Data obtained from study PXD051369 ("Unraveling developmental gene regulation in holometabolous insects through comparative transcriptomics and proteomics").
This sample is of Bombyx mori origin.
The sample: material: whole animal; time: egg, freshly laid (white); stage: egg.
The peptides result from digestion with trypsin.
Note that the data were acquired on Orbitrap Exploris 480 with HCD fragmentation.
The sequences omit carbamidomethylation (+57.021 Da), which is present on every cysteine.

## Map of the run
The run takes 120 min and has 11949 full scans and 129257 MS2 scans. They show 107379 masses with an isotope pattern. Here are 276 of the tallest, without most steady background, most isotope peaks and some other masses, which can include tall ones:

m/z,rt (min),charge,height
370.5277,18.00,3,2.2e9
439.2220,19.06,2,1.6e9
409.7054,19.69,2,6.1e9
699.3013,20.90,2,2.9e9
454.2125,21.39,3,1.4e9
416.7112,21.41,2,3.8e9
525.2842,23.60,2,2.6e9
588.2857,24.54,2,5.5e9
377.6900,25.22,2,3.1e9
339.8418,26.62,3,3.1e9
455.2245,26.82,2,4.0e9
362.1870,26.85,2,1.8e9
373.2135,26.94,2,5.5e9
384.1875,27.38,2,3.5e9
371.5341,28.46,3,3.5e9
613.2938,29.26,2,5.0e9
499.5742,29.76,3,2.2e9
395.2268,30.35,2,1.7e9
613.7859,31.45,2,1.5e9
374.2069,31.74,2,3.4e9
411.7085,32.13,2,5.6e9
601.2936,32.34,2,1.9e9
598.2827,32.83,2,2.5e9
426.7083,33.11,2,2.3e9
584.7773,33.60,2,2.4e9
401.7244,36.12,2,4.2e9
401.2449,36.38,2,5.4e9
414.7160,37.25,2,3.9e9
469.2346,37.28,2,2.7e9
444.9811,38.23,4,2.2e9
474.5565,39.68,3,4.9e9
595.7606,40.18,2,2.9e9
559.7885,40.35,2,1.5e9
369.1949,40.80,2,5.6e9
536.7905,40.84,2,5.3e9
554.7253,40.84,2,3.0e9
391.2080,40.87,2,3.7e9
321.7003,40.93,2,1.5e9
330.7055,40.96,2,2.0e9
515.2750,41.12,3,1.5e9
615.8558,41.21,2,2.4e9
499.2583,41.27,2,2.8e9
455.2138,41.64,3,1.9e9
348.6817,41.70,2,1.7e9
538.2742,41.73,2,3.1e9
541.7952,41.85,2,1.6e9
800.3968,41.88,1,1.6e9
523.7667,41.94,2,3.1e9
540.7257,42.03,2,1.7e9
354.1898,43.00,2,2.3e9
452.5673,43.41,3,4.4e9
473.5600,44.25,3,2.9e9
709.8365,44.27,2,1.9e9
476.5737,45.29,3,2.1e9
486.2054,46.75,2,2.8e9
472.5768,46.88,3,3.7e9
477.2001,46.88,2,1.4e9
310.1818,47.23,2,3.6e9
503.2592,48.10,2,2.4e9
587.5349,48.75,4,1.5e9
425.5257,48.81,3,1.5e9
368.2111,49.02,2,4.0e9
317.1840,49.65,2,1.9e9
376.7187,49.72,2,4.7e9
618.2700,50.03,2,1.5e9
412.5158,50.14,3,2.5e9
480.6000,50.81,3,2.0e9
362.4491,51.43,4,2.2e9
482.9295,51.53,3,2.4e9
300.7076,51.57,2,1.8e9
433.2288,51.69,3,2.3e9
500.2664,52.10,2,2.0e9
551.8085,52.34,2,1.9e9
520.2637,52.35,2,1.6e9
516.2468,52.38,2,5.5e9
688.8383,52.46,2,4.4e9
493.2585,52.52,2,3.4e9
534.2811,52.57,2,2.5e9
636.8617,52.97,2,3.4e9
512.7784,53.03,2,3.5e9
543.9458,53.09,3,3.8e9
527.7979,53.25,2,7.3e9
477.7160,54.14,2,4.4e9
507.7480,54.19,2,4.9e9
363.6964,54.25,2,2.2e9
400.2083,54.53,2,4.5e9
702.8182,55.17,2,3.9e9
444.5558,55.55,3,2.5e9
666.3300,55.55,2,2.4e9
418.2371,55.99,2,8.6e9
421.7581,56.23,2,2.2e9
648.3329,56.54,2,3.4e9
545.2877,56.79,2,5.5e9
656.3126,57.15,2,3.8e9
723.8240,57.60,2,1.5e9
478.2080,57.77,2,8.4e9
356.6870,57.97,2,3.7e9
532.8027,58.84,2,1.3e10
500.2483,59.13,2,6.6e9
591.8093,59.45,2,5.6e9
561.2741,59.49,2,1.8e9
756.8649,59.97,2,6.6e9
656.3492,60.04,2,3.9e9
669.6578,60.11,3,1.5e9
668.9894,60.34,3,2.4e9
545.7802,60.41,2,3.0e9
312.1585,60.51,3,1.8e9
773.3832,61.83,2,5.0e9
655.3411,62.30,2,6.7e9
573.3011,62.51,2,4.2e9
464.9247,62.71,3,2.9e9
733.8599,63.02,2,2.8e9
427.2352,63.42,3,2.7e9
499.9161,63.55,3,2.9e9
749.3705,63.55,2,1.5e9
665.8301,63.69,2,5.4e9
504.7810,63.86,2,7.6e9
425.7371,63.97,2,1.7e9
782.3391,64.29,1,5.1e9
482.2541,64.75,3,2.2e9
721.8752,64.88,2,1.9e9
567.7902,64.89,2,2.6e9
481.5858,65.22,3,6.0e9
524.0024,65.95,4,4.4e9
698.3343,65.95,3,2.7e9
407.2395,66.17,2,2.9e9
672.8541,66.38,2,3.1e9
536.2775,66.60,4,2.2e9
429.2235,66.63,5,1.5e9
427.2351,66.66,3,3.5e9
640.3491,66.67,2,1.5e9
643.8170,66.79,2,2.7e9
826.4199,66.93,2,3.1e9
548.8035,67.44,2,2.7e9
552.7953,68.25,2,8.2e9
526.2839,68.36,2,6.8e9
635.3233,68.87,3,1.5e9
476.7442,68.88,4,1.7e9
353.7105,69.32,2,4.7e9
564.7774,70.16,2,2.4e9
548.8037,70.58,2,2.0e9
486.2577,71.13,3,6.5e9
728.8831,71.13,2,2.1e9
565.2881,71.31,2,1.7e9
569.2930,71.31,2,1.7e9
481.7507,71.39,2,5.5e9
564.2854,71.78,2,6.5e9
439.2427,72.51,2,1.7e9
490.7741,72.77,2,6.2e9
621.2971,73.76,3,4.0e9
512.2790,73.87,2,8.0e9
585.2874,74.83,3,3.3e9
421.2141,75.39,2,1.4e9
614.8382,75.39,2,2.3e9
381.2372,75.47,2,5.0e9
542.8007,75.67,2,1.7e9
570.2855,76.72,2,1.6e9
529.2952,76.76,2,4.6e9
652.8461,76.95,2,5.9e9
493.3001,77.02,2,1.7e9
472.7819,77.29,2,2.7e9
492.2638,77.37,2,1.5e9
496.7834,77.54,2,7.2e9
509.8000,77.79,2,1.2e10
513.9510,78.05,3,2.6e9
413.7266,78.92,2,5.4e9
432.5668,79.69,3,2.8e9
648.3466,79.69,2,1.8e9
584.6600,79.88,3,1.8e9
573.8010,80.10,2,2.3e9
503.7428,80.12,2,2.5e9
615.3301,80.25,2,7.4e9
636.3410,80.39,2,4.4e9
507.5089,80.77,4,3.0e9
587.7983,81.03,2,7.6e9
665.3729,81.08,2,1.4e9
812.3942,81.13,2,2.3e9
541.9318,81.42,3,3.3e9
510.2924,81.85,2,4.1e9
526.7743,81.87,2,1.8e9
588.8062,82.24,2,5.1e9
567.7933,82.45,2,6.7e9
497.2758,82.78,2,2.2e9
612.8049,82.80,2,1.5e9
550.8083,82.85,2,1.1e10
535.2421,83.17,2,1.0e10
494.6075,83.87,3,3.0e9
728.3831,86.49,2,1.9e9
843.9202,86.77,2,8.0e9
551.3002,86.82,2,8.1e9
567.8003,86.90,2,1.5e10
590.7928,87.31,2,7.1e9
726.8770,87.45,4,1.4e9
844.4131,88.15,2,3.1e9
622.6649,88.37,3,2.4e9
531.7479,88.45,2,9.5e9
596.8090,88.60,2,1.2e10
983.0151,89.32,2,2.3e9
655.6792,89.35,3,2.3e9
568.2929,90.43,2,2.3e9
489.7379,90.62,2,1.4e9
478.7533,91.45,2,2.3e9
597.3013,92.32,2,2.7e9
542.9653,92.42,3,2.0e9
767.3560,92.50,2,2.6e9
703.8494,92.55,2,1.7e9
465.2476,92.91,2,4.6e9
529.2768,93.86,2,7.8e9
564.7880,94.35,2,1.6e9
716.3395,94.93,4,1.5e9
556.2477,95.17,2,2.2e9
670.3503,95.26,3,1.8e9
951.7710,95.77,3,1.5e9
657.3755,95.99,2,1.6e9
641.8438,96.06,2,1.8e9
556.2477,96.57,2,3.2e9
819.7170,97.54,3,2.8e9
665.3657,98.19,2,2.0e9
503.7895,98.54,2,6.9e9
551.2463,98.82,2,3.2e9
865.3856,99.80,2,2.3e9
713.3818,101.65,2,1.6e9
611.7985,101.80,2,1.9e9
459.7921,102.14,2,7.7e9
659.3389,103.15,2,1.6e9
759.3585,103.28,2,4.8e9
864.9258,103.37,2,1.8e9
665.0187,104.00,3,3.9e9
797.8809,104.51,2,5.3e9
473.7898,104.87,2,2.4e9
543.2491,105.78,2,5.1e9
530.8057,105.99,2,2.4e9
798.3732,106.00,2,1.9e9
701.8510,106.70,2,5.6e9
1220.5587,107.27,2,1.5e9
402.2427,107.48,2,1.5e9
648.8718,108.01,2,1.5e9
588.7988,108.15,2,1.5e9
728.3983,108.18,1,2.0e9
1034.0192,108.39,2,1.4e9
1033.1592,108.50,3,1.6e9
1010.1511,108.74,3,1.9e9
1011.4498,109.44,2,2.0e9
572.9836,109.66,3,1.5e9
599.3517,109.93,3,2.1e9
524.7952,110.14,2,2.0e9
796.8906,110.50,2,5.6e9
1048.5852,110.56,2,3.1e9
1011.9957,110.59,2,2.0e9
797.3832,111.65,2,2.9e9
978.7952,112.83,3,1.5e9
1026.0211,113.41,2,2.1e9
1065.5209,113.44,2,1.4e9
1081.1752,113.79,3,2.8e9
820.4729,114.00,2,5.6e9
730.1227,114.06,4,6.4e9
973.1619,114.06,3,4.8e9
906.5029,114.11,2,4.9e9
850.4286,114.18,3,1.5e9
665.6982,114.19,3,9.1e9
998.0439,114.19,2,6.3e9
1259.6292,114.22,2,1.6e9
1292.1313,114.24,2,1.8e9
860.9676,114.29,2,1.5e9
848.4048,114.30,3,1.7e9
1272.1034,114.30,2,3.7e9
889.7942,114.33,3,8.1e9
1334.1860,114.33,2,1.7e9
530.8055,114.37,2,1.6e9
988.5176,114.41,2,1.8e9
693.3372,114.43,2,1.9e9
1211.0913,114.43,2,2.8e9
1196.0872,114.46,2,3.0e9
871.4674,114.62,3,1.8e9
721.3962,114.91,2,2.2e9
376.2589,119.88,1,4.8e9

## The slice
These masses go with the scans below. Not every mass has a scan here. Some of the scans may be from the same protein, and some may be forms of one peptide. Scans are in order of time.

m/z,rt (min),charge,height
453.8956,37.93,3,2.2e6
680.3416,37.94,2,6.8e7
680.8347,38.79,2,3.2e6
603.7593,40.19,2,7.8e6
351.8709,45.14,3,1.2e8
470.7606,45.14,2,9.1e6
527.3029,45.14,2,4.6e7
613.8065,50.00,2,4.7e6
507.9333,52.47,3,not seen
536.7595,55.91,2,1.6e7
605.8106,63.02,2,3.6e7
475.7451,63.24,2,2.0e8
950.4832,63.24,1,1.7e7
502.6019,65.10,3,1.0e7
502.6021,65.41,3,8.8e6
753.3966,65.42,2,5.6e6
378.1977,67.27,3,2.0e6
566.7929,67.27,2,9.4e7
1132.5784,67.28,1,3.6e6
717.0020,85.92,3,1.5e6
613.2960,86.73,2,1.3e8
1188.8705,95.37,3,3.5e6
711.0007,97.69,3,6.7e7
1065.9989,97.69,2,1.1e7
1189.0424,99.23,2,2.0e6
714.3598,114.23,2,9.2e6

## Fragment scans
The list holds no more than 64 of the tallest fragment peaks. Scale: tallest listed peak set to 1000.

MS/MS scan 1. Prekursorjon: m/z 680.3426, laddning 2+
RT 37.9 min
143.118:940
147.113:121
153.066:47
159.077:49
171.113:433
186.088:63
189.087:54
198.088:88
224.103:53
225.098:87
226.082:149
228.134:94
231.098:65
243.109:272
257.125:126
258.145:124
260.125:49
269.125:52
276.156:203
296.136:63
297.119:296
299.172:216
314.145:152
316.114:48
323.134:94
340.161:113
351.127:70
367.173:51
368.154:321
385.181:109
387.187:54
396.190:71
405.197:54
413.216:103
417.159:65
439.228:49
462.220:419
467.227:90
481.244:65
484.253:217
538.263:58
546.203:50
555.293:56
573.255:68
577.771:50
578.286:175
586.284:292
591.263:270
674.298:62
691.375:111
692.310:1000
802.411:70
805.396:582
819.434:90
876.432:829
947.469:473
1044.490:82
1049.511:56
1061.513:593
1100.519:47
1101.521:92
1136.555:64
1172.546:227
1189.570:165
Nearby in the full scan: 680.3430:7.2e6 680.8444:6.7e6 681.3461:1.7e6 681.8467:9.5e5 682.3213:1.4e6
Interpreted peaks: 692.31 y6+; 143.12 a2+; 876.43 y8+; 1061.51 y10+; 805.40 y7+; 947.47 y9+; 171.11 b2+; 462.22 y4+; 586.28 y11-H2O++; 243.11 int. QN; 591.26 y5+; 1172.55 y11-NH3+; 484.25 b5+; 299.17 b3+; 276.16 y2+; 1189.57 y11+; 314.15 int. QNA; 257.13 int. NAA; 258.15 y2-H2O+; 147.11 y1+; 385.18 int. QNAA; 413.22 b4+; 228.13 int. VQ; 467.23 b5-NH3+; 1044.49 y10-NH3+; 396.19 b4-NH3+; 573.26 y5-H2O+; 231.10 int. TE; 417.16 int. TEGE; 186.09 int. NA; 674.30 y6-H2O+; 538.26 b6-NH3+; 555.29 b6+; 405.20 y3+; 387.19 y3-H2O+; 316.11 int. EGE
Candidate sequences:
* AVQNAAITEGEEK (confidence 99%)
Protein: Nucleosome assembly protein (692892, A0A8R2DN66)

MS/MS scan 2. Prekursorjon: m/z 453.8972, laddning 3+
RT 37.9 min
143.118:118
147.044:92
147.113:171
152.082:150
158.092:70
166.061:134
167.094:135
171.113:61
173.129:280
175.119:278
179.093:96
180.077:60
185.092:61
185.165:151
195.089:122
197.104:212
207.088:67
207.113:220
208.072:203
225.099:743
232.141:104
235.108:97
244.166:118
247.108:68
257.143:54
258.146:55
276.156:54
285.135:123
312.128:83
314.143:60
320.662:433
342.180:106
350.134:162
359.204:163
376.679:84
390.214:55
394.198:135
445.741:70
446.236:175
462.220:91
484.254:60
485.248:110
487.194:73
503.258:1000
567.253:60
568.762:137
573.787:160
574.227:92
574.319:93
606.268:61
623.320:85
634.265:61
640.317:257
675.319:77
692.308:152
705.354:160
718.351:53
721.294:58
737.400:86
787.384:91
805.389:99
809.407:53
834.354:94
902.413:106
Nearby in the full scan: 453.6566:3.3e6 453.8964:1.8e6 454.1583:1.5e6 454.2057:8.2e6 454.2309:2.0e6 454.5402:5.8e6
The same neutral mass as scan 1, at another charge and at about the same time. Shared peaks include that scan's b2+, b5+, y1+, y2+, y4+, y6+ and y7+.
Interpreted peaks: 147.11 y1+; 692.31 y6+; 394.20 y7-H2O++; 143.12 a2+; 805.39 y7+; 787.38 y7-H2O+; 462.22 y4+; 171.11 b2+; 484.25 b5+; 258.15 y2-H2O+; 276.16 y2+
Candidate sequences:
* AVQNAAITEGEEK (confidence 90%)
Protein: Nucleosome assembly protein (692892, A0A8R2DN66)
Probable second peptide in the scan: SHSFDFHGSPSR (3+), giving 175.12 y1+; 225.10 b2+; 312.13 b3+; 359.20 y3+; 446.24 y4+; 503.26 y5+; 574.23 b5+; 640.32 y6+; 721.29 b6+; 902.41 y8+

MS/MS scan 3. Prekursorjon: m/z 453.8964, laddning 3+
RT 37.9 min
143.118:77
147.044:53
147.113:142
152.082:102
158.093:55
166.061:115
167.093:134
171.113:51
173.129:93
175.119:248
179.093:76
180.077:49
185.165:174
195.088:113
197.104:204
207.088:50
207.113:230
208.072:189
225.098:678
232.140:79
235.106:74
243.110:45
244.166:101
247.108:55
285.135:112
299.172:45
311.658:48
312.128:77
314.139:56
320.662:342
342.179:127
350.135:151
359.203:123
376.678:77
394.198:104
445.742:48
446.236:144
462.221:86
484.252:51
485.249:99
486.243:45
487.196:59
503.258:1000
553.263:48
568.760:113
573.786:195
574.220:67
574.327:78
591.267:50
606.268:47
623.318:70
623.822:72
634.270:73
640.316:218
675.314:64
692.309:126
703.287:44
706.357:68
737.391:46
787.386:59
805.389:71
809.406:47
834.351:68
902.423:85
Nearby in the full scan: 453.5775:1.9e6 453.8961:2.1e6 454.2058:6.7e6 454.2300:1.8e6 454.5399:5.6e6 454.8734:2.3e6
Same precursor as scan 2 and at about the same time. Shared peaks include scan 2's b2+, b5+, y1+, y4+, y6+ and y7+.
Interpreted peaks: 147.11 y1+; 692.31 y6+; 394.20 y7-H2O++; 462.22 y4+; 143.12 a2+; 805.39 y7+; 787.39 y7-H2O+; 484.25 b5+; 171.11 b2+; 591.27 y5+; 299.17 b3+
Candidate sequences:
* AVQNAAITEGEEK (confidence 90%)
Protein: Nucleosome assembly protein (692892, A0A8R2DN66)
Probable second peptide in the scan: SHSFDFHGSPSR (3+), giving 175.12 y1+; 225.10 b2+; 359.20 y3+; 446.24 y4+; 503.26 y5+; 640.32 y6+

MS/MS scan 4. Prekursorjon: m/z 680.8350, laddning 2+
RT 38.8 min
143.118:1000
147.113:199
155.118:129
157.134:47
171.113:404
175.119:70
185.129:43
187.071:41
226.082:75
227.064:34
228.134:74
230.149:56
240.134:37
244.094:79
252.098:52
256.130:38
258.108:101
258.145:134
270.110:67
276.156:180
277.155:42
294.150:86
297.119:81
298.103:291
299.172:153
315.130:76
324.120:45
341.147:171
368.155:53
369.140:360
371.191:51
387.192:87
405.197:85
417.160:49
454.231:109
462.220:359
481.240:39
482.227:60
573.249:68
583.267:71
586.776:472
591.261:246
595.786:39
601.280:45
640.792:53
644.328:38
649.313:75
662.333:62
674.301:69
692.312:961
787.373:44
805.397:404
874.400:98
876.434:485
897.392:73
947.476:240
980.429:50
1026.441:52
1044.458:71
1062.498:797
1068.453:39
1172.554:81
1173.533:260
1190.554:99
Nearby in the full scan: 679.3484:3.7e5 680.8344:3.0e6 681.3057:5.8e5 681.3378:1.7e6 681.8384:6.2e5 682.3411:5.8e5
Relative to scan 1, the neutral mass is about 0.98 Da heavier. Recurring here: scan 1's y2+, y3+, y4+, y5+, y6+, y7+, y8+ and y9+. Moved by the same mass: that scan's y10+ to 1062.50, y11+ to 1190.55.
Interpreted peaks: 143.12 a2+; 692.31 y6+; 1062.50 y10+; 876.43 y8+; 586.78 y11-H2O++; 805.40 y7+; 171.11 b2+; 462.22 y4+; 1173.53 y11-NH3+; 591.26 y5+; 947.48 y9+; 147.11 y1+; 276.16 y2+; 299.17 b3+; 258.15 y2-H2O+; 258.11 int. N(deam)AA; 1190.55 y11+; 387.19 y3-H2O+; 405.20 y3+; 1172.55 y11-H2O+; 244.09 int. QN(deam); 315.13 int. QN(deam)A; 228.13 int. VQ; 674.30 y6-H2O+; 573.25 y5-H2O+; 371.19 int. N(deam)AAI; 417.16 int. TEGE; 157.13 int. AI-CO; 185.13 int. AI; 187.07 int. N(deam)A; 595.79 y11++
Candidate sequences:
* AVQN(deam)AAITEGEEK (confidence 99%)
Protein: Nucleosome assembly protein (692892, A0A8R2DN66)

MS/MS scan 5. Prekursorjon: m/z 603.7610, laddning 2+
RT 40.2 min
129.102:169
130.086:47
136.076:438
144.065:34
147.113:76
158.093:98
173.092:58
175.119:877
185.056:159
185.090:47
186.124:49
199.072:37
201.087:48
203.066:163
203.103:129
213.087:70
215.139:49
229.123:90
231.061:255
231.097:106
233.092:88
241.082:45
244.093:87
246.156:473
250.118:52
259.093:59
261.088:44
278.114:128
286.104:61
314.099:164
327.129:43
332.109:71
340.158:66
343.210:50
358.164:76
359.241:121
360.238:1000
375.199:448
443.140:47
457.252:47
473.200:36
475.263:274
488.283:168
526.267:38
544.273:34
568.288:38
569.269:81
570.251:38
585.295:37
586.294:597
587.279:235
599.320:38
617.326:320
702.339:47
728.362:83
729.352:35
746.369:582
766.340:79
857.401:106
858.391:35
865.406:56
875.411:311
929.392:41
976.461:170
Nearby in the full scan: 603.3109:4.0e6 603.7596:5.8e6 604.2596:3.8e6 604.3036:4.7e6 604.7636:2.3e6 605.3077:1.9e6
Interpreted peaks: 175.12 y1+; 746.37 y6+; 246.16 y2+; 617.33 y5+; 875.41 y7+; 231.06 b2+; 976.46 y8+; 488.28 y4+; 314.10 b3-H2O+; 203.07 a2+; 203.10 int. TE-CO; 359.24 y3+; 231.10 int. TE; 857.40 y7-H2O+; 158.09 y1-NH3+; 728.36 y6-H2O+; 332.11 b3+; 213.09 int. TE-H2O; 259.09 int. EE; 443.14 b4-H2O+; 241.08 int. EE-H2O; 599.32 y5-H2O+; 858.39 y7-NH3+
Candidate sequences:
* DDTEEEELAR (confidence 99%)
Protein: Nucleosome assembly protein (692892, A0A8R2DN66)

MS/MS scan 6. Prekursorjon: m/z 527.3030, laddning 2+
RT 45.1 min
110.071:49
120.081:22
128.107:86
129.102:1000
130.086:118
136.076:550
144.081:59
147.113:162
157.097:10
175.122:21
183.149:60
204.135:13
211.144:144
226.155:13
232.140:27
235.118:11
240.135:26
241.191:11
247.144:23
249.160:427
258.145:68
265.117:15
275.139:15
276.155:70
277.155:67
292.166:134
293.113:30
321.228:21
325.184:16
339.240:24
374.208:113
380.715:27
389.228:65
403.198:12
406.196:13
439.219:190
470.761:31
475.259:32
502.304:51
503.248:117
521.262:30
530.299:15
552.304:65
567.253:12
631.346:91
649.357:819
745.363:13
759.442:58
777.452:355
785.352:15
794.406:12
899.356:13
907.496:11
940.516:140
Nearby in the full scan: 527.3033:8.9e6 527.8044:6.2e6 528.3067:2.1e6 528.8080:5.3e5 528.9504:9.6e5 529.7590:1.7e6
Interpreted peaks: 129.10 y1-H2O+; 649.36 y5+; 136.08 Imm-Y; 249.16 a2+; 777.45 y6+; 439.22 y3+; 147.11 y1+; 211.14 int. PL; 940.52 y7+; 292.17 int. YK; 130.09 y1-NH3+; 503.25 int. PLYE; 374.21 int. PLY; 631.35 y5-H2O+; 276.16 y2+; 258.15 y2-H2O+; 277.16 b2+; 552.30 y4+; 389.23 y6++; 183.15 int. PL-CO; 759.44 y6-H2O+; 502.30 b4+; 470.76 y7++; 293.11 int. YE; 380.72 y6-NH3++; 339.24 int. KPL; 325.18 y5++; 265.12 int. YE-CO; 406.20 int. LYE; 226.16 int. KP; 907.50 b7+
Candidate sequences:
* LYKPLYEK (confidence 99%)
Protein: Nucleosome assembly protein (692892, A0A8R2DN66)

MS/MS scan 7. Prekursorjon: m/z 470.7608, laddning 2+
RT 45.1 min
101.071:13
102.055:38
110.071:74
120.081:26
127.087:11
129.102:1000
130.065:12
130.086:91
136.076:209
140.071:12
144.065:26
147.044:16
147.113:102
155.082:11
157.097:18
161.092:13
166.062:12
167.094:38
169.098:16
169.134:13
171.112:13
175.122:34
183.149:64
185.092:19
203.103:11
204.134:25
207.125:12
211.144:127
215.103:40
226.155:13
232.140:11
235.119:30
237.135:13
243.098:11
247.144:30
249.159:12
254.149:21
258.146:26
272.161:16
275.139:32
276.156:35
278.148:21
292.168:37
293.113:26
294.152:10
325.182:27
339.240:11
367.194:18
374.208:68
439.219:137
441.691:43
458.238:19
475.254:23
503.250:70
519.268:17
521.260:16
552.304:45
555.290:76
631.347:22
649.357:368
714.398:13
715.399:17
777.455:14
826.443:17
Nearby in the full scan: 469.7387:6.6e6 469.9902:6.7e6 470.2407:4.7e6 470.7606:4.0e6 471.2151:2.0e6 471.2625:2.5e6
Against scan 6, the neutral mass is about 113.08 Da lighter. The two peak together, so the shorter may have broken off the longer in the ion source. The peaks in common include scan 6's y1+, y2+, y3+, y4+, y5+, y5++ and y6+.
Interpreted peaks: 129.10 y1-H2O+; 649.36 y5+; 136.08 Imm-Y; 439.22 y3+; 147.11 y1+; 130.09 y1-NH3+; 503.25 int. PLYE; 374.21 int. PLY; 552.30 y4+; 102.06 Imm-E; 292.17 b2+; 276.16 y2+; 275.14 b2-NH3+; 325.18 y5++; 258.15 y2-H2O+; 631.35 y5-H2O+; 777.46 y6+; 339.24 int. KPL
Candidate sequences:
* YKPLYEK (confidence 99%)
Protein: Nucleosome assembly protein (692892, A0A8R2DN66)

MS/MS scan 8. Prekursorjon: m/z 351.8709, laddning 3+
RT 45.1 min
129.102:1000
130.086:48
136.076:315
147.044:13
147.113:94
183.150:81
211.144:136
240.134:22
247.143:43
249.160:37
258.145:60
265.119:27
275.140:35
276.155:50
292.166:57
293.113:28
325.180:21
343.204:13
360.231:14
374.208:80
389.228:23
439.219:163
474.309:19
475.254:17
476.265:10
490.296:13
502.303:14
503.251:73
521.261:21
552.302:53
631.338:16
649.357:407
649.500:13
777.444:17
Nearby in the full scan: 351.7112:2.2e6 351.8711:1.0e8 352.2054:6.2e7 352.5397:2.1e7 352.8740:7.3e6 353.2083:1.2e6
Same neutral mass as scan 6, at another charge and at about the same time. Shared peaks include scan 6's y1+, y2+, y3+, y4+, y5+, y5++, y6+ and y6++.
Interpreted peaks: 129.10 y1-H2O+; 649.36 y5+; 136.08 Imm-Y; 439.22 y3+; 211.14 int. PL; 147.11 y1+; 183.15 int. PL-CO; 374.21 int. PLY; 503.25 int. PLYE; 258.15 y2-H2O+; 292.17 int. YK; 552.30 y4+; 276.16 y2+; 130.09 y1-NH3+; 249.16 a2+; 293.11 int. YE; 265.12 int. YE-CO; 389.23 y6++; 325.18 y5++; 474.31 a4+; 777.44 y6+; 631.34 y5-H2O+; 502.30 b4+
Candidate sequences:
* LYKPLYEK (confidence 99%)
Protein: Nucleosome assembly protein (692892, A0A8R2DN66)

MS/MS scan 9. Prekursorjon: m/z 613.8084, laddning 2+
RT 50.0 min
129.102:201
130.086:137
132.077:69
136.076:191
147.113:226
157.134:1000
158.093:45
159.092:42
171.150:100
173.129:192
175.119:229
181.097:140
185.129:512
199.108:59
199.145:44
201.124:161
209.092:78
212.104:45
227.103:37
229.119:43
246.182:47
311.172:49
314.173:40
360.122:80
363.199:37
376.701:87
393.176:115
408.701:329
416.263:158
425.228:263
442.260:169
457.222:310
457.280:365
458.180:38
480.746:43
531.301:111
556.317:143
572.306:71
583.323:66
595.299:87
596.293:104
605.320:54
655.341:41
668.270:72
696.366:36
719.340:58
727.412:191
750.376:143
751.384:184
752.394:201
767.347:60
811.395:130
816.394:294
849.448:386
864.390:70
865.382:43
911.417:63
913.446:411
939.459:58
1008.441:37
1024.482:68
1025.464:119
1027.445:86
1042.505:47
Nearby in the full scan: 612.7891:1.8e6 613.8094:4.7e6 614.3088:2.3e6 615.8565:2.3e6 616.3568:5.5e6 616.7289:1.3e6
Interpreted peaks: 157.13 a2+; 185.13 b2+; 913.45 y8+; 849.45 y8-CH4SO+; 457.28 y4+; 408.70 y7++; 457.22 y8++; 816.39 y7+; 425.23 y8-CH4SO++; 147.11 y1+; 752.39 y7-CH4SO+; 129.10 y1-H2O+; 130.09 y1-NH3+; 1025.46 y9-NH3+; 376.70 y7-CH4SO++; 360.12 int. PM(ox)D; 209.09 int. EP-H2O; 668.27 int. PPM(ox)DPN; 572.31 y5+; 1024.48 y9-H2O+; 199.11 int. EP-CO; 719.34 y6+; 311.17 int. PNV; 246.18 y2+; 212.10 int. PN; 655.34 y6-CH4SO+; 314.17 b3+; 227.10 int. EP
Candidate sequences:
* AIEPPM(ox)DPNVK (confidence 99%)
Protein: Nucleosome assembly protein (692892, A0A8R2DN66)
Probable second peptide in the scan: DLDRPVDQIR (2+), giving 175.12 y1+; 229.12 b2+; 416.26 y3+; 696.37 b6+; 727.41 y6+; 811.40 b7+; 939.46 b8+

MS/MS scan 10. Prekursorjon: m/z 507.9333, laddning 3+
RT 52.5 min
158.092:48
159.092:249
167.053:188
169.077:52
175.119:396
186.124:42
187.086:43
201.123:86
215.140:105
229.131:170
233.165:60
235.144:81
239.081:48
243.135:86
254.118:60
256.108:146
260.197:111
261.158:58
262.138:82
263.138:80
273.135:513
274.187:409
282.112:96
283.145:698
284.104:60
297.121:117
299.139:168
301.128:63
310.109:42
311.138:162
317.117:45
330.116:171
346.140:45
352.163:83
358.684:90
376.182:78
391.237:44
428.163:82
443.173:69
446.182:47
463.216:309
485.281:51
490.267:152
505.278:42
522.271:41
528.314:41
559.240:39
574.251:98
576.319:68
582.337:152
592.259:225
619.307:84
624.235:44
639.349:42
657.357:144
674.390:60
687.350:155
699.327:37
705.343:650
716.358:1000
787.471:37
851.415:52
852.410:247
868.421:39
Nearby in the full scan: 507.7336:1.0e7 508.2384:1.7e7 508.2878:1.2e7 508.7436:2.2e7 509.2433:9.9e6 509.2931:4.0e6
Interpreted peaks: 274.19 y2+; 175.12 y1+; 582.34 y5+; 485.28 y4+; 158.09 y1-NH3+; 522.27 b5+
Candidate sequences:
* LHAEAM(ox)ASLPPNVR (confidence 90%)
Protein: Nucleosome assembly protein (692892, A0A8R2DN66)
Probable second peptide in the scan: YFLESNDK (2+), giving 262.14 y2+; 311.14 b2+; 376.18 y3+; 463.22 y4+; 592.26 y5+; 705.34 y6+; 852.41 y7+

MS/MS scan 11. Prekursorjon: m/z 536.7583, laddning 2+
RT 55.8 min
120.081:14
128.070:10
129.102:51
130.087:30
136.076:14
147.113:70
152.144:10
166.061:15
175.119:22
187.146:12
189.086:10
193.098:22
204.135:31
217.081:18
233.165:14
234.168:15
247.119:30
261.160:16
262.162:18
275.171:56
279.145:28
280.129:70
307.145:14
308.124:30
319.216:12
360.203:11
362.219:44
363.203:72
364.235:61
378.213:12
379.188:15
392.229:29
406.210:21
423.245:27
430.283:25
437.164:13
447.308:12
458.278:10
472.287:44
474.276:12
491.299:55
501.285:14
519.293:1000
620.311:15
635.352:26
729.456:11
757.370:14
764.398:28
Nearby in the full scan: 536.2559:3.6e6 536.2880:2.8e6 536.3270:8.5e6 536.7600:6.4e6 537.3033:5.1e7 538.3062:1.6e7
Interpreted peaks: 147.11 y1+; 129.10 y1-H2O+; 130.09 y1-NH3+; 217.08 b2+; 379.19 y6++; 620.31 y5+; 307.15 y2+; 757.37 y6+; 189.09 a2+
Candidate sequences:
* SEVHALECK (confidence 75%)
Protein: Nucleosome assembly protein (692892, A0A8R2DN66), if the peptide is right

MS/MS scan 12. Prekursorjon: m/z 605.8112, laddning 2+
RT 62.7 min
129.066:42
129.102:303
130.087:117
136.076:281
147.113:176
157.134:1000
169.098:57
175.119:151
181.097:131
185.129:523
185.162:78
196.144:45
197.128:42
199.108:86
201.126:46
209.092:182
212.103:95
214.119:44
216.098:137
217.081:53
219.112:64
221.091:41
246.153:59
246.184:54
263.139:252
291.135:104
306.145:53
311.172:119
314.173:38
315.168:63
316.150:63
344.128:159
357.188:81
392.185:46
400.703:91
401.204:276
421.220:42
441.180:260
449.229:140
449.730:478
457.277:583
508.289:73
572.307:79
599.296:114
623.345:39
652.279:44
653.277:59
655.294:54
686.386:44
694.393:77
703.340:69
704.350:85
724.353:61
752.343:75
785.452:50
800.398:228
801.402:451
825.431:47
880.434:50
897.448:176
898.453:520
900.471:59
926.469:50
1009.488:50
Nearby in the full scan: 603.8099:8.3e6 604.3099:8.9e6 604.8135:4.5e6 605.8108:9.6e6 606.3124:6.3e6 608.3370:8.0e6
Compared with scan 9, the neutral mass is about 15.99 Da lighter. The peaks in common include that scan's b2+, b3+, y1+, y2+, y4+ and y5+. Shifted by that mass, divided by the ion's charge: that scan's y6+ to 703.34, y7+ to 800.40, y7++ to 400.70, y8+ to 897.45, y8++ to 449.23.
Interpreted peaks: 157.13 a2+; 457.28 y4+; 185.13 b2+; 129.10 y1-H2O+; 441.18 int. PPMD; 800.40 y7+; 897.45 y8+; 147.11 y1+; 344.13 int. PMD; 449.23 y8++; 311.17 int. PNV; 130.09 y1-NH3+; 400.70 y7++; 572.31 y5+; 703.34 y6+; 246.18 y2+; 652.28 int. PPMDPN; 314.17 b3+
Candidate sequences:
* AIEPPMDPNVK (confidence 99%)
Protein: Nucleosome assembly protein (692892, A0A8R2DN66)

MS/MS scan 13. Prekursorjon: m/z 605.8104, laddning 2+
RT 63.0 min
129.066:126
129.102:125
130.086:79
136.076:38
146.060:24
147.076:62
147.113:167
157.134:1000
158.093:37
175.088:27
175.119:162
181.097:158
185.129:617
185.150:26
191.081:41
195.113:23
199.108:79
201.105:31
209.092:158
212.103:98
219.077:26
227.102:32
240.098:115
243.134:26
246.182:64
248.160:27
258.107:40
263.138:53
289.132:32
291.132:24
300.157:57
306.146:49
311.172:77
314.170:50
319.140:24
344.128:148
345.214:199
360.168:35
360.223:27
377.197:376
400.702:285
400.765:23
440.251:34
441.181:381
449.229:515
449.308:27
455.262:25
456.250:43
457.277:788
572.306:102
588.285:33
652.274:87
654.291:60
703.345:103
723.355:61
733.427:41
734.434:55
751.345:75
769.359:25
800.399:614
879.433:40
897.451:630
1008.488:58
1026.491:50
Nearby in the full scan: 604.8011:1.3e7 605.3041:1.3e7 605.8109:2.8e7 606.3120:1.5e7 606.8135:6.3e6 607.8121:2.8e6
Same precursor as scan 12 and at about the same time. Recurring here: scan 12's y2+, y4+, y5+, y6+, y7+, y7++, y8+ and y8++.
Interpreted peaks: 157.13 a2+; 457.28 y4+; 897.45 y8+; 185.13 b2+; 800.40 y7+; 449.23 y8++; 441.18 int. PPMD; 400.70 y7++; 147.11 y1+; 209.09 int. EP-H2O; 344.13 int. PMD; 129.10 y1-H2O+; 703.35 y6+; 572.31 y5+; 212.10 int. PN; 652.27 int. PPMDPN; 199.11 int. EP-CO; 130.09 y1-NH3+; 311.17 int. PNV; 246.18 y2+; 654.29 int. PMDPNV; 1008.49 y9-H2O+; 1026.49 y9+; 314.17 b3+; 879.43 y8-H2O+; 440.25 y4-NH3+; 227.10 int. EP; 360.22 y3+; 243.13 int. IE; 195.11 int. PP
Candidate sequences:
* AIEPPMDPNVK (confidence 99%)
Protein: Nucleosome assembly protein (692892, A0A8R2DN66)

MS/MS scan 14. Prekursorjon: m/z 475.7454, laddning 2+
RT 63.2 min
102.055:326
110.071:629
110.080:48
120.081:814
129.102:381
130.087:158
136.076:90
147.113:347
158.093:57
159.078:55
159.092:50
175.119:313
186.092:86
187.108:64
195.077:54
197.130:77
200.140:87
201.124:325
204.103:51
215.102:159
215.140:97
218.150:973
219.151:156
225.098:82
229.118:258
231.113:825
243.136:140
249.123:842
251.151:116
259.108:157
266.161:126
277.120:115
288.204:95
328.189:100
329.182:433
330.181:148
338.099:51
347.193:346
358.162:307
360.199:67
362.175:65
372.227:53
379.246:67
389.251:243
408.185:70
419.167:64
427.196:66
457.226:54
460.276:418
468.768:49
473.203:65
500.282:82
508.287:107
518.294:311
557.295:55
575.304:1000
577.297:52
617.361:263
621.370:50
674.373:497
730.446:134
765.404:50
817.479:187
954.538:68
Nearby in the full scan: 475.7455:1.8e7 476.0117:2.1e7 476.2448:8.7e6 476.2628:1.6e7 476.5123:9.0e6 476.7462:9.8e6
Interpreted peaks: 575.30 y5+; 218.15 y2+; 249.12 a2+; 120.08 Imm-F; 674.37 y6+; 329.18 y3-H2O+; 460.28 y4+; 129.10 y1-H2O+; 147.11 y1+; 347.19 y3+; 102.06 a1+; 201.12 y2-NH3+; 358.16 int. DIE; 229.12 int. DI; 215.10 int. VD; 130.09 y1-NH3+; 259.11 b2-H2O+; 243.14 int. IE; 277.12 b2+; 328.19 int. VDI; 215.14 int. IE-CO; 200.14 y2-H2O+; 473.20 b4-H2O+; 187.11 int. VD-CO; 557.30 y5-H2O+
Candidate sequences:
* EFVDIEAK (confidence 99%)
Protein: Nucleosome assembly protein (692892, A0A8R2DN66)

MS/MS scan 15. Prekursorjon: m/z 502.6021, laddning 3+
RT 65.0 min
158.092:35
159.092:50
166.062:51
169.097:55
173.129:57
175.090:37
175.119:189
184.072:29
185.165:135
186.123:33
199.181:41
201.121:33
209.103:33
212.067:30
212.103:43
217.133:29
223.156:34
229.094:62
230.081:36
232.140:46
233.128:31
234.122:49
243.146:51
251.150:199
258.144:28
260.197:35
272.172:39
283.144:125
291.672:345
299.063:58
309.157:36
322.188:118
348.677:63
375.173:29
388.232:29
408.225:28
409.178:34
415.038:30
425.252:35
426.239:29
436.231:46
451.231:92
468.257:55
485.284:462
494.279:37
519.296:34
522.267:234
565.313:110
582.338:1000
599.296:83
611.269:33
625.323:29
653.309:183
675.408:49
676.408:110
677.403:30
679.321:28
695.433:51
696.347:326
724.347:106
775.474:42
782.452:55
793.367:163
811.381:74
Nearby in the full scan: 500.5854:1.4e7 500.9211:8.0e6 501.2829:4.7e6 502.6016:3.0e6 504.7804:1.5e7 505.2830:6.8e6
Relative to scan 10, the neutral mass is about 15.99 Da lighter. Shared peaks include that scan's b5+, y1+, y4+ and y5+.
Interpreted peaks: 582.34 y5+; 485.28 y4+; 291.67 y5++; 696.35 a7+; 522.27 b5+; 251.15 b2+; 175.12 y1+; 653.31 b6+; 793.37 b8-H2O+; 322.19 b3+; 565.31 y5-NH3+; 724.35 b7+; 451.23 b4+; 811.38 b8+; 782.45 y7+; 468.26 y4-NH3+; 243.15 y4++; 212.10 int. PN; 309.16 int. PPN; 158.09 y1-NH3+; 223.16 a2+; 209.10 int. HA; 388.23 y3+; 408.23 int. PPNV
Candidate sequences:
* LHAEAMASLPPNVR (confidence 99%)
Protein: Nucleosome assembly protein (692892, A0A8R2DN66)

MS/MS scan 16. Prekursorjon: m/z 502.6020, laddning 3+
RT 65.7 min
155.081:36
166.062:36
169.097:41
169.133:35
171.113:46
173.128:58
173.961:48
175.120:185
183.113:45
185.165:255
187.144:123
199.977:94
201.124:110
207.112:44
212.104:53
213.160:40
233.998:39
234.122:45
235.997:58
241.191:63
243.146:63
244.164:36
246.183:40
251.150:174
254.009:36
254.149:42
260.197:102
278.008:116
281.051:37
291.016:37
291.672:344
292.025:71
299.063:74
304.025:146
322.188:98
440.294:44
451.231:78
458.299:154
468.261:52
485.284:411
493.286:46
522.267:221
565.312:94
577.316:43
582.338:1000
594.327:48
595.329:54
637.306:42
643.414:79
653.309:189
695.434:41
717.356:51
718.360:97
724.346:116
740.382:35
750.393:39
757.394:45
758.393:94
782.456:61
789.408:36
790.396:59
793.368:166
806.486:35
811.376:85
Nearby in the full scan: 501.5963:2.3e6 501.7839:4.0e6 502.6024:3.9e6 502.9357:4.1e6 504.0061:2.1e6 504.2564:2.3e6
Same precursor as scan 15. The peaks in common include that scan's b7+, b8+, y1+, y4+, y4++, y5+, y5++ and y7+.
Interpreted peaks: 582.34 y5+; 485.28 y4+; 291.67 y5++; 522.27 b5+; 653.31 b6+; 175.12 y1+; 251.15 b2+; 793.37 b8-H2O+; 724.35 b7+; 201.12 int. SL; 322.19 b3+; 565.31 y5-NH3+; 811.38 b8+; 451.23 b4+; 243.15 y4++; 782.46 y7+; 173.13 int. SL-CO; 212.10 int. PN; 468.26 y4-NH3+; 183.11 int. SL-H2O
Candidate sequences:
* LHAEAMASLPPNVR (confidence 99%)
Protein: Nucleosome assembly protein (692892, A0A8R2DN66)

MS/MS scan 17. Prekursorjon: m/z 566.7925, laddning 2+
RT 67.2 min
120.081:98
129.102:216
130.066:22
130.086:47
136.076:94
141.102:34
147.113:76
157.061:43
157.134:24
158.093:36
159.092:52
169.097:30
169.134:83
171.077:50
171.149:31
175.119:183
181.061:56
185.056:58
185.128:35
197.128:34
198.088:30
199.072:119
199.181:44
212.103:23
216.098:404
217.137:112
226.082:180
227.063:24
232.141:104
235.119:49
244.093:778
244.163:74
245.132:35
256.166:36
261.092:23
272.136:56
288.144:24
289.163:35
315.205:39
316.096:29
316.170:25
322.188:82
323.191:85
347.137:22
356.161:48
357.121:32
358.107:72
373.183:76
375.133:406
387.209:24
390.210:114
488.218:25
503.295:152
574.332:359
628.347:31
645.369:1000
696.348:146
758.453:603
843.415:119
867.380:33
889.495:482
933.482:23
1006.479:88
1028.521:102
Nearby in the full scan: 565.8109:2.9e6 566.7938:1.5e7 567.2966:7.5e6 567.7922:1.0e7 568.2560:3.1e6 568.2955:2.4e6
Interpreted peaks: 645.37 y6+; 244.09 b2+; 758.45 y7+; 889.50 y8+; 375.13 b3+; 216.10 a2+; 574.33 y5+; 175.12 y1+; 226.08 b2-H2O+; 503.30 y4+; 390.21 y3+; 217.14 int. MI-CO; 323.19 y6++; 373.18 y3-NH3+; 358.11 b3-NH3+; 272.14 y2-NH3+; 256.17 int. IAA; 158.09 y1-NH3+; 245.13 int. MI; 289.16 y2+; 185.13 int. IA; 357.12 b3-H2O+; 628.35 y6-NH3+; 316.17 int. MIA; 488.22 b4+; 157.13 int. IA-CO; 387.21 int. MIAA; 261.09 int. EM; 347.14 a3+
Candidate sequences:
* NEMIAAITNR (confidence 99%)
Protein: Nucleosome assembly protein (692892, A0A8R2DN66)

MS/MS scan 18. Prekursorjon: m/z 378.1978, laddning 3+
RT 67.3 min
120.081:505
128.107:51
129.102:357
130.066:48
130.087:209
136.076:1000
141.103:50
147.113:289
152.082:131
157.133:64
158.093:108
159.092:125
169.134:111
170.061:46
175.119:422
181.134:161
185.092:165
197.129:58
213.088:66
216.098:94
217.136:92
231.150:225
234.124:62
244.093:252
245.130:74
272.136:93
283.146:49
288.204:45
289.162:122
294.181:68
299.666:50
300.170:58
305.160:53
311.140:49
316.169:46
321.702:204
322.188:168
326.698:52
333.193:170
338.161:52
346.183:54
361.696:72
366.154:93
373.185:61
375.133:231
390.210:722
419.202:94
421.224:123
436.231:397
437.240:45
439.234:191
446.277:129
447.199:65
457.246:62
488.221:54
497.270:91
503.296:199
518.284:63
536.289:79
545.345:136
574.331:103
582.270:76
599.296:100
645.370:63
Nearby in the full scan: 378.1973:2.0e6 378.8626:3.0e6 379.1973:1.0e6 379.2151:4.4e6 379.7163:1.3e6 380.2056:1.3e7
Same neutral mass as scan 17, at another charge and at about the same time. Shared peaks include that scan's b3+, b4+, y1+, y2+, y3+, y4+, y5+ and y6+.
Interpreted peaks: 390.21 y3+; 175.12 y1+; 244.09 b2+; 375.13 b3+; 503.30 y4+; 289.16 y2+; 158.09 y1-NH3+; 574.33 y5+; 216.10 a2+; 272.14 y2-NH3+; 645.37 y6+; 373.19 y3-NH3+; 488.22 b4+; 316.17 int. MIA
Candidate sequences:
* NEMIAAITNR (confidence 99%)
Protein: Nucleosome assembly protein (692892, A0A8R2DN66)

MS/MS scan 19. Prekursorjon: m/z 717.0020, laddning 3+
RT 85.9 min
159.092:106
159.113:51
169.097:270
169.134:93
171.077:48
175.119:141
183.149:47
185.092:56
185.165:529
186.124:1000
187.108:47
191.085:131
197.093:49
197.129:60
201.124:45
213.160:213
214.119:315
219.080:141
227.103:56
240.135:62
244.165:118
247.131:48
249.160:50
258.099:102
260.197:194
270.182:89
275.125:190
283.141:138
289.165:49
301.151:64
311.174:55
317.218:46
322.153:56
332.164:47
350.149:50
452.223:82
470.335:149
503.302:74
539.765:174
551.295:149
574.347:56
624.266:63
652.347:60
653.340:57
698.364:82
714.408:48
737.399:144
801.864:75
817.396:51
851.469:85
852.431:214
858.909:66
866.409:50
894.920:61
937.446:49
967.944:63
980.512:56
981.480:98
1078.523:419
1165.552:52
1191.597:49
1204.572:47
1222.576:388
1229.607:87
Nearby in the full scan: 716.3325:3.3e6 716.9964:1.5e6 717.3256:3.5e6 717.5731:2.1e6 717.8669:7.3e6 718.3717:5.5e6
Interpreted peaks: 186.12 a2+; 214.12 b2+; 260.20 y2+; 470.34 y4+; 283.14 b3-H2O+; 851.47 y7+; 801.86 y13++; 301.15 b3+; 980.51 y8+; 197.09 b2-NH3+; 1191.60 y10-CH4SO+; 714.41 y6+; 332.16 int. SML
Candidate sequences:
* NVSMLSEMM(ox)QEHDEPILK as its M+2 isotope (confidence 50%)
* NVSMLSEM(ox)MQEHDEPILK as its M+2 isotope (confidence 40%)
Protein: Nucleosome assembly protein (692892, A0A8R2DN66)

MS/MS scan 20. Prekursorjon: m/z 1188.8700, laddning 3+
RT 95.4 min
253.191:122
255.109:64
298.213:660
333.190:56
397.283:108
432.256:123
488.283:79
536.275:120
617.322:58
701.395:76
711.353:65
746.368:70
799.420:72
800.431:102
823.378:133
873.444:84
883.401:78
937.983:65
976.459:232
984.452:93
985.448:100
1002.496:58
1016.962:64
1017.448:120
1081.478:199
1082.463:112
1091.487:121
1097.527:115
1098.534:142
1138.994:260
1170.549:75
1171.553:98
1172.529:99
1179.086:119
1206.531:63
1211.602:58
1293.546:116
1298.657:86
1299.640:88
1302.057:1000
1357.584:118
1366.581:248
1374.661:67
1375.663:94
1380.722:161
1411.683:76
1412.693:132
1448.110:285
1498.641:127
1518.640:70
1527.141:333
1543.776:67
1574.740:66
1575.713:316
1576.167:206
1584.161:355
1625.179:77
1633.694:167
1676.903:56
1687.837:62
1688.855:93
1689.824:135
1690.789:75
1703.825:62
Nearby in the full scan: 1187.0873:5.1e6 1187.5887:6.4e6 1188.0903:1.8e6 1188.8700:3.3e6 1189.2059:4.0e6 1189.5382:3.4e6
Interpreted peaks: 1302.06 y21++; 298.21 b3+; 1584.16 y26++; 1527.14 y25++; 1448.11 y23++; 1138.99 y18++; 1366.58 y22++; 976.46 y8+; 1081.48 y17++; 1633.69 y27++; 823.38 y13++; 1498.64 y24++; 1091.49 y9+; 1357.58 y22-H2O++; 1293.55 y21-NH3++; 397.28 b4+; 488.28 y4+; 1625.18 y27-NH3++; 1170.55 b20-H2O++; 1518.64 y25-NH3++; 746.37 y6+; 1016.96 y16++; 617.32 y5+
Candidate sequences:
* ALIVNGTYEPNDDECLNPWRDDTEEEELAR as its M+1 isotope (confidence 99%)
Protein: Nucleosome assembly protein (692892, A0A8R2DN66)

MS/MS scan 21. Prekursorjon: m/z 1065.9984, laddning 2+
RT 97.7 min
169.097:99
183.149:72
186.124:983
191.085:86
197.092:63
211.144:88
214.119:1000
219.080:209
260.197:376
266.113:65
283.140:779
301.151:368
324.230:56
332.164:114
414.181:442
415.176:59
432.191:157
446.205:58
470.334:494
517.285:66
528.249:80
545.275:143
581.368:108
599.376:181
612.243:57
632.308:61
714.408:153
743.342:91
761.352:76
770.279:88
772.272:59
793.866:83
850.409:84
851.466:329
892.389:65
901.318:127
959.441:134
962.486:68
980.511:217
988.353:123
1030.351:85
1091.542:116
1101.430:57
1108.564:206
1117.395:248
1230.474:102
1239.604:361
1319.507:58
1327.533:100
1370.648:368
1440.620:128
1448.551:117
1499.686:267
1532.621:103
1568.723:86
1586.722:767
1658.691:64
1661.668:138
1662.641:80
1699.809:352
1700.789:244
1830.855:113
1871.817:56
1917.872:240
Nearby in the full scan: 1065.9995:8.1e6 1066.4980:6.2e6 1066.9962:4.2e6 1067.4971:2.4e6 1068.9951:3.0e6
Interpreted peaks: 214.12 b2+; 186.12 a2+; 283.14 b3-H2O+; 1586.72 y13+; 470.33 y4+; 414.18 b4-H2O+; 260.20 y2+; 301.15 b3+; 1370.65 y11+; 1239.60 y10+; 1699.81 y14+; 851.47 y7+; 1499.69 y12+; 1917.87 y16+; 980.51 y8+; 219.08 int. SM; 1108.56 y9+; 599.38 y5+; 432.19 b4+; 714.41 y6+; 545.28 b5+; 1661.67 b14+; 959.44 y16++; 1091.54 y9-NH3+; 332.16 int. SML; 1830.86 y15+; 581.37 y5-H2O+; 1532.62 b13+; 743.34 b7-H2O+; 211.14 int. PI; 1568.72 y13-H2O+; 191.09 int. SM-CO; 850.41 y14++; 793.87 y13++; 528.25 b5-NH3+; 761.35 b7+; 183.15 int. PI-CO; 962.49 y8-H2O+; 517.29 a5+; 892.39 b8+; 197.09 b2-NH3+; 632.31 b6+; 1871.82 b16+; 324.23 int. PIL
Candidate sequences:
* NVSMLSEMMQEHDEPILK (confidence 99%)
Protein: Nucleosome assembly protein (692892, A0A8R2DN66)

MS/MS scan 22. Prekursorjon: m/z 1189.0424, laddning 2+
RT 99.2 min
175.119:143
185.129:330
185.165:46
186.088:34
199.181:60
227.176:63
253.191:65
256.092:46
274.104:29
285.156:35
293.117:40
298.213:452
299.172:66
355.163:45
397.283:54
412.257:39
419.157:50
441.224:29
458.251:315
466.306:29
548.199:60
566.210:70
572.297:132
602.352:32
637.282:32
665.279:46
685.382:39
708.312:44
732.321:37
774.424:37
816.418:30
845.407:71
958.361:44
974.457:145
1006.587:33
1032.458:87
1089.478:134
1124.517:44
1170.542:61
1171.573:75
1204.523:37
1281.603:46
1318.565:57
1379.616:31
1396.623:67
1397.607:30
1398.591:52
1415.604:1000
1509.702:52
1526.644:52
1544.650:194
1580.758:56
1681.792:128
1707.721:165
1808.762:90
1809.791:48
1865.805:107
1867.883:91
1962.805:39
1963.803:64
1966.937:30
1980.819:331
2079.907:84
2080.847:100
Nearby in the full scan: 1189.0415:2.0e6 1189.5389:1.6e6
Interpreted peaks: 1415.60 y11+; 298.21 b3+; 1980.82 y16+; 185.13 b2+; 458.25 y3+; 1544.65 y12+; 1707.72 y13+; 974.46 y7+; 175.12 y1+; 1089.48 y8+; 572.30 y4+; 1865.81 y15+; 1808.76 y14+; 2079.91 y17+; 845.41 y6+; 1963.80 y16-NH3+; 227.18 int. LI; 199.18 int. LI-CO; 1318.57 y10+; 397.28 b4+; 1526.64 y12-H2O+; 1398.59 y11-NH3+; 256.09 int. N(deam)GT-H2O; 708.31 y11++; 293.12 int. YE; 1962.81 y16-H2O+; 685.38 y5+; 1204.52 y9+; 1397.61 y11-H2O+; 816.42 b8-NH3+; 441.22 y3-NH3+; 274.10 int. N(deam)GT
Candidate sequences:
* ALIVN(deam)GTYEPNDDECLNPWR (confidence 90%)
Protein: Nucleosome assembly protein (692892, A0A8R2DN66)

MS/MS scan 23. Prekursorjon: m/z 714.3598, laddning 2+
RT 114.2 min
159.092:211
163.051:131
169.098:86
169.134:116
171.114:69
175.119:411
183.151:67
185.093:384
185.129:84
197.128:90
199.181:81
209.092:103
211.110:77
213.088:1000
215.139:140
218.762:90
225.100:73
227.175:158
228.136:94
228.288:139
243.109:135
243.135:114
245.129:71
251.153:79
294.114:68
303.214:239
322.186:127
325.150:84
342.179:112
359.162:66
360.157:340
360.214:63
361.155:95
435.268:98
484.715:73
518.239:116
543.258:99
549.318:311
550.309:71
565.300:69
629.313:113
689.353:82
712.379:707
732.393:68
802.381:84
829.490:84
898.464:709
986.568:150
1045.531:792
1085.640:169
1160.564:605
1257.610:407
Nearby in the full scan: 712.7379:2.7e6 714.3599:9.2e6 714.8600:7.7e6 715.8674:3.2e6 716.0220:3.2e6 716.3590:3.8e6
Interpreted peaks: 213.09 int. PD; 1045.53 y7+; 898.46 y6+; 712.38 y5+; 1160.56 y8+; 175.12 y1+; 1257.61 y9+; 185.09 int. PD-CO; 360.16 int. PDF; 549.32 y4+; 159.09 Imm-W; 322.19 y2+; 629.31 y9++; 435.27 y3+; 228.14 int. NI; 171.11 b2+
Candidate sequences:
* GIPDFWYNIFR (confidence 99%)
Protein: Nucleosome assembly protein (692892, A0A8R2DN66)

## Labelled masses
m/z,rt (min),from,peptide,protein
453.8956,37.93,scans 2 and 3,AVQNAAITEGEEK,Nucleosome assembly protein (A0A8R2DN66)
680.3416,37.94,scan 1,AVQNAAITEGEEK,Nucleosome assembly protein (A0A8R2DN66)
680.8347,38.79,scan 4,AVQN(deam)AAITEGEEK,Nucleosome assembly protein (A0A8R2DN66)
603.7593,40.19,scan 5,DDTEEEELAR,Nucleosome assembly protein (A0A8R2DN66)
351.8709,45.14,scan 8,LYKPLYEK,Nucleosome assembly protein (A0A8R2DN66)
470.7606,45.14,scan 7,YKPLYEK,Nucleosome assembly protein (A0A8R2DN66)
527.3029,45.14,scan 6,LYKPLYEK,Nucleosome assembly protein (A0A8R2DN66)
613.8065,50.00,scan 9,AIEPPM(ox)DPNVK,Nucleosome assembly protein (A0A8R2DN66)
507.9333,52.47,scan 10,LHAEAM(ox)ASLPPNVR,Nucleosome assembly protein (A0A8R2DN66)
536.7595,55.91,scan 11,SEVHALECK (uncertain),"Nucleosome assembly protein (A0A8R2DN66), if the peptide is right"
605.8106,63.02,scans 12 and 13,AIEPPMDPNVK,Nucleosome assembly protein (A0A8R2DN66)
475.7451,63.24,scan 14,EFVDIEAK,Nucleosome assembly protein (A0A8R2DN66)
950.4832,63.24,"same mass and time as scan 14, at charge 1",EFVDIEAK,Nucleosome assembly protein (A0A8R2DN66)
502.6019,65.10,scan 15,LHAEAMASLPPNVR,Nucleosome assembly protein (A0A8R2DN66)
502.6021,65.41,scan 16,LHAEAMASLPPNVR,Nucleosome assembly protein (A0A8R2DN66)
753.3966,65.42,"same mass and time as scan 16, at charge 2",LHAEAMASLPPNVR,Nucleosome assembly protein (A0A8R2DN66)
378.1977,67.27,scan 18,NEMIAAITNR,Nucleosome assembly protein (A0A8R2DN66)
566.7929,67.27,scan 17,NEMIAAITNR,Nucleosome assembly protein (A0A8R2DN66)
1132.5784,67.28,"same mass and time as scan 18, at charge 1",NEMIAAITNR,Nucleosome assembly protein (A0A8R2DN66)
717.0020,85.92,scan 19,NVSMLSEMM(ox)QEHDEPILK as its M+2 isotope (site uncertain),Nucleosome assembly protein (A0A8R2DN66)
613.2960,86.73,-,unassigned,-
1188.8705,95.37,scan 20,ALIVNGTYEPNDDECLNPWRDDTEEEELAR as its M+1 isotope,Nucleosome assembly protein (A0A8R2DN66)
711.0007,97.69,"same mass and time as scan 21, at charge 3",NVSMLSEMMQEHDEPILK,Nucleosome assembly protein (A0A8R2DN66)
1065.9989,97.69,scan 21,NVSMLSEMMQEHDEPILK,Nucleosome assembly protein (A0A8R2DN66)
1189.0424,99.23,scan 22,ALIVN(deam)GTYEPNDDECLNPWR,Nucleosome assembly protein (A0A8R2DN66)
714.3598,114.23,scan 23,GIPDFWYNIFR,Nucleosome assembly protein (A0A8R2DN66)

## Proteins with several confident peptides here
- Scans 1, 2, 3, 4, 5, 6, 7, 8, 9, 10, 12, 13, 14, 15, 16, 17, 18, 19, 20, 21, 22 and 23: 12 peptides of Nucleosome assembly protein (692892, A0A8R2DN66). These scans cover residues 104-127, 139-146, 161-168, 170-212 and 217-256 of its 458 residues. Scan 11 may belong here too.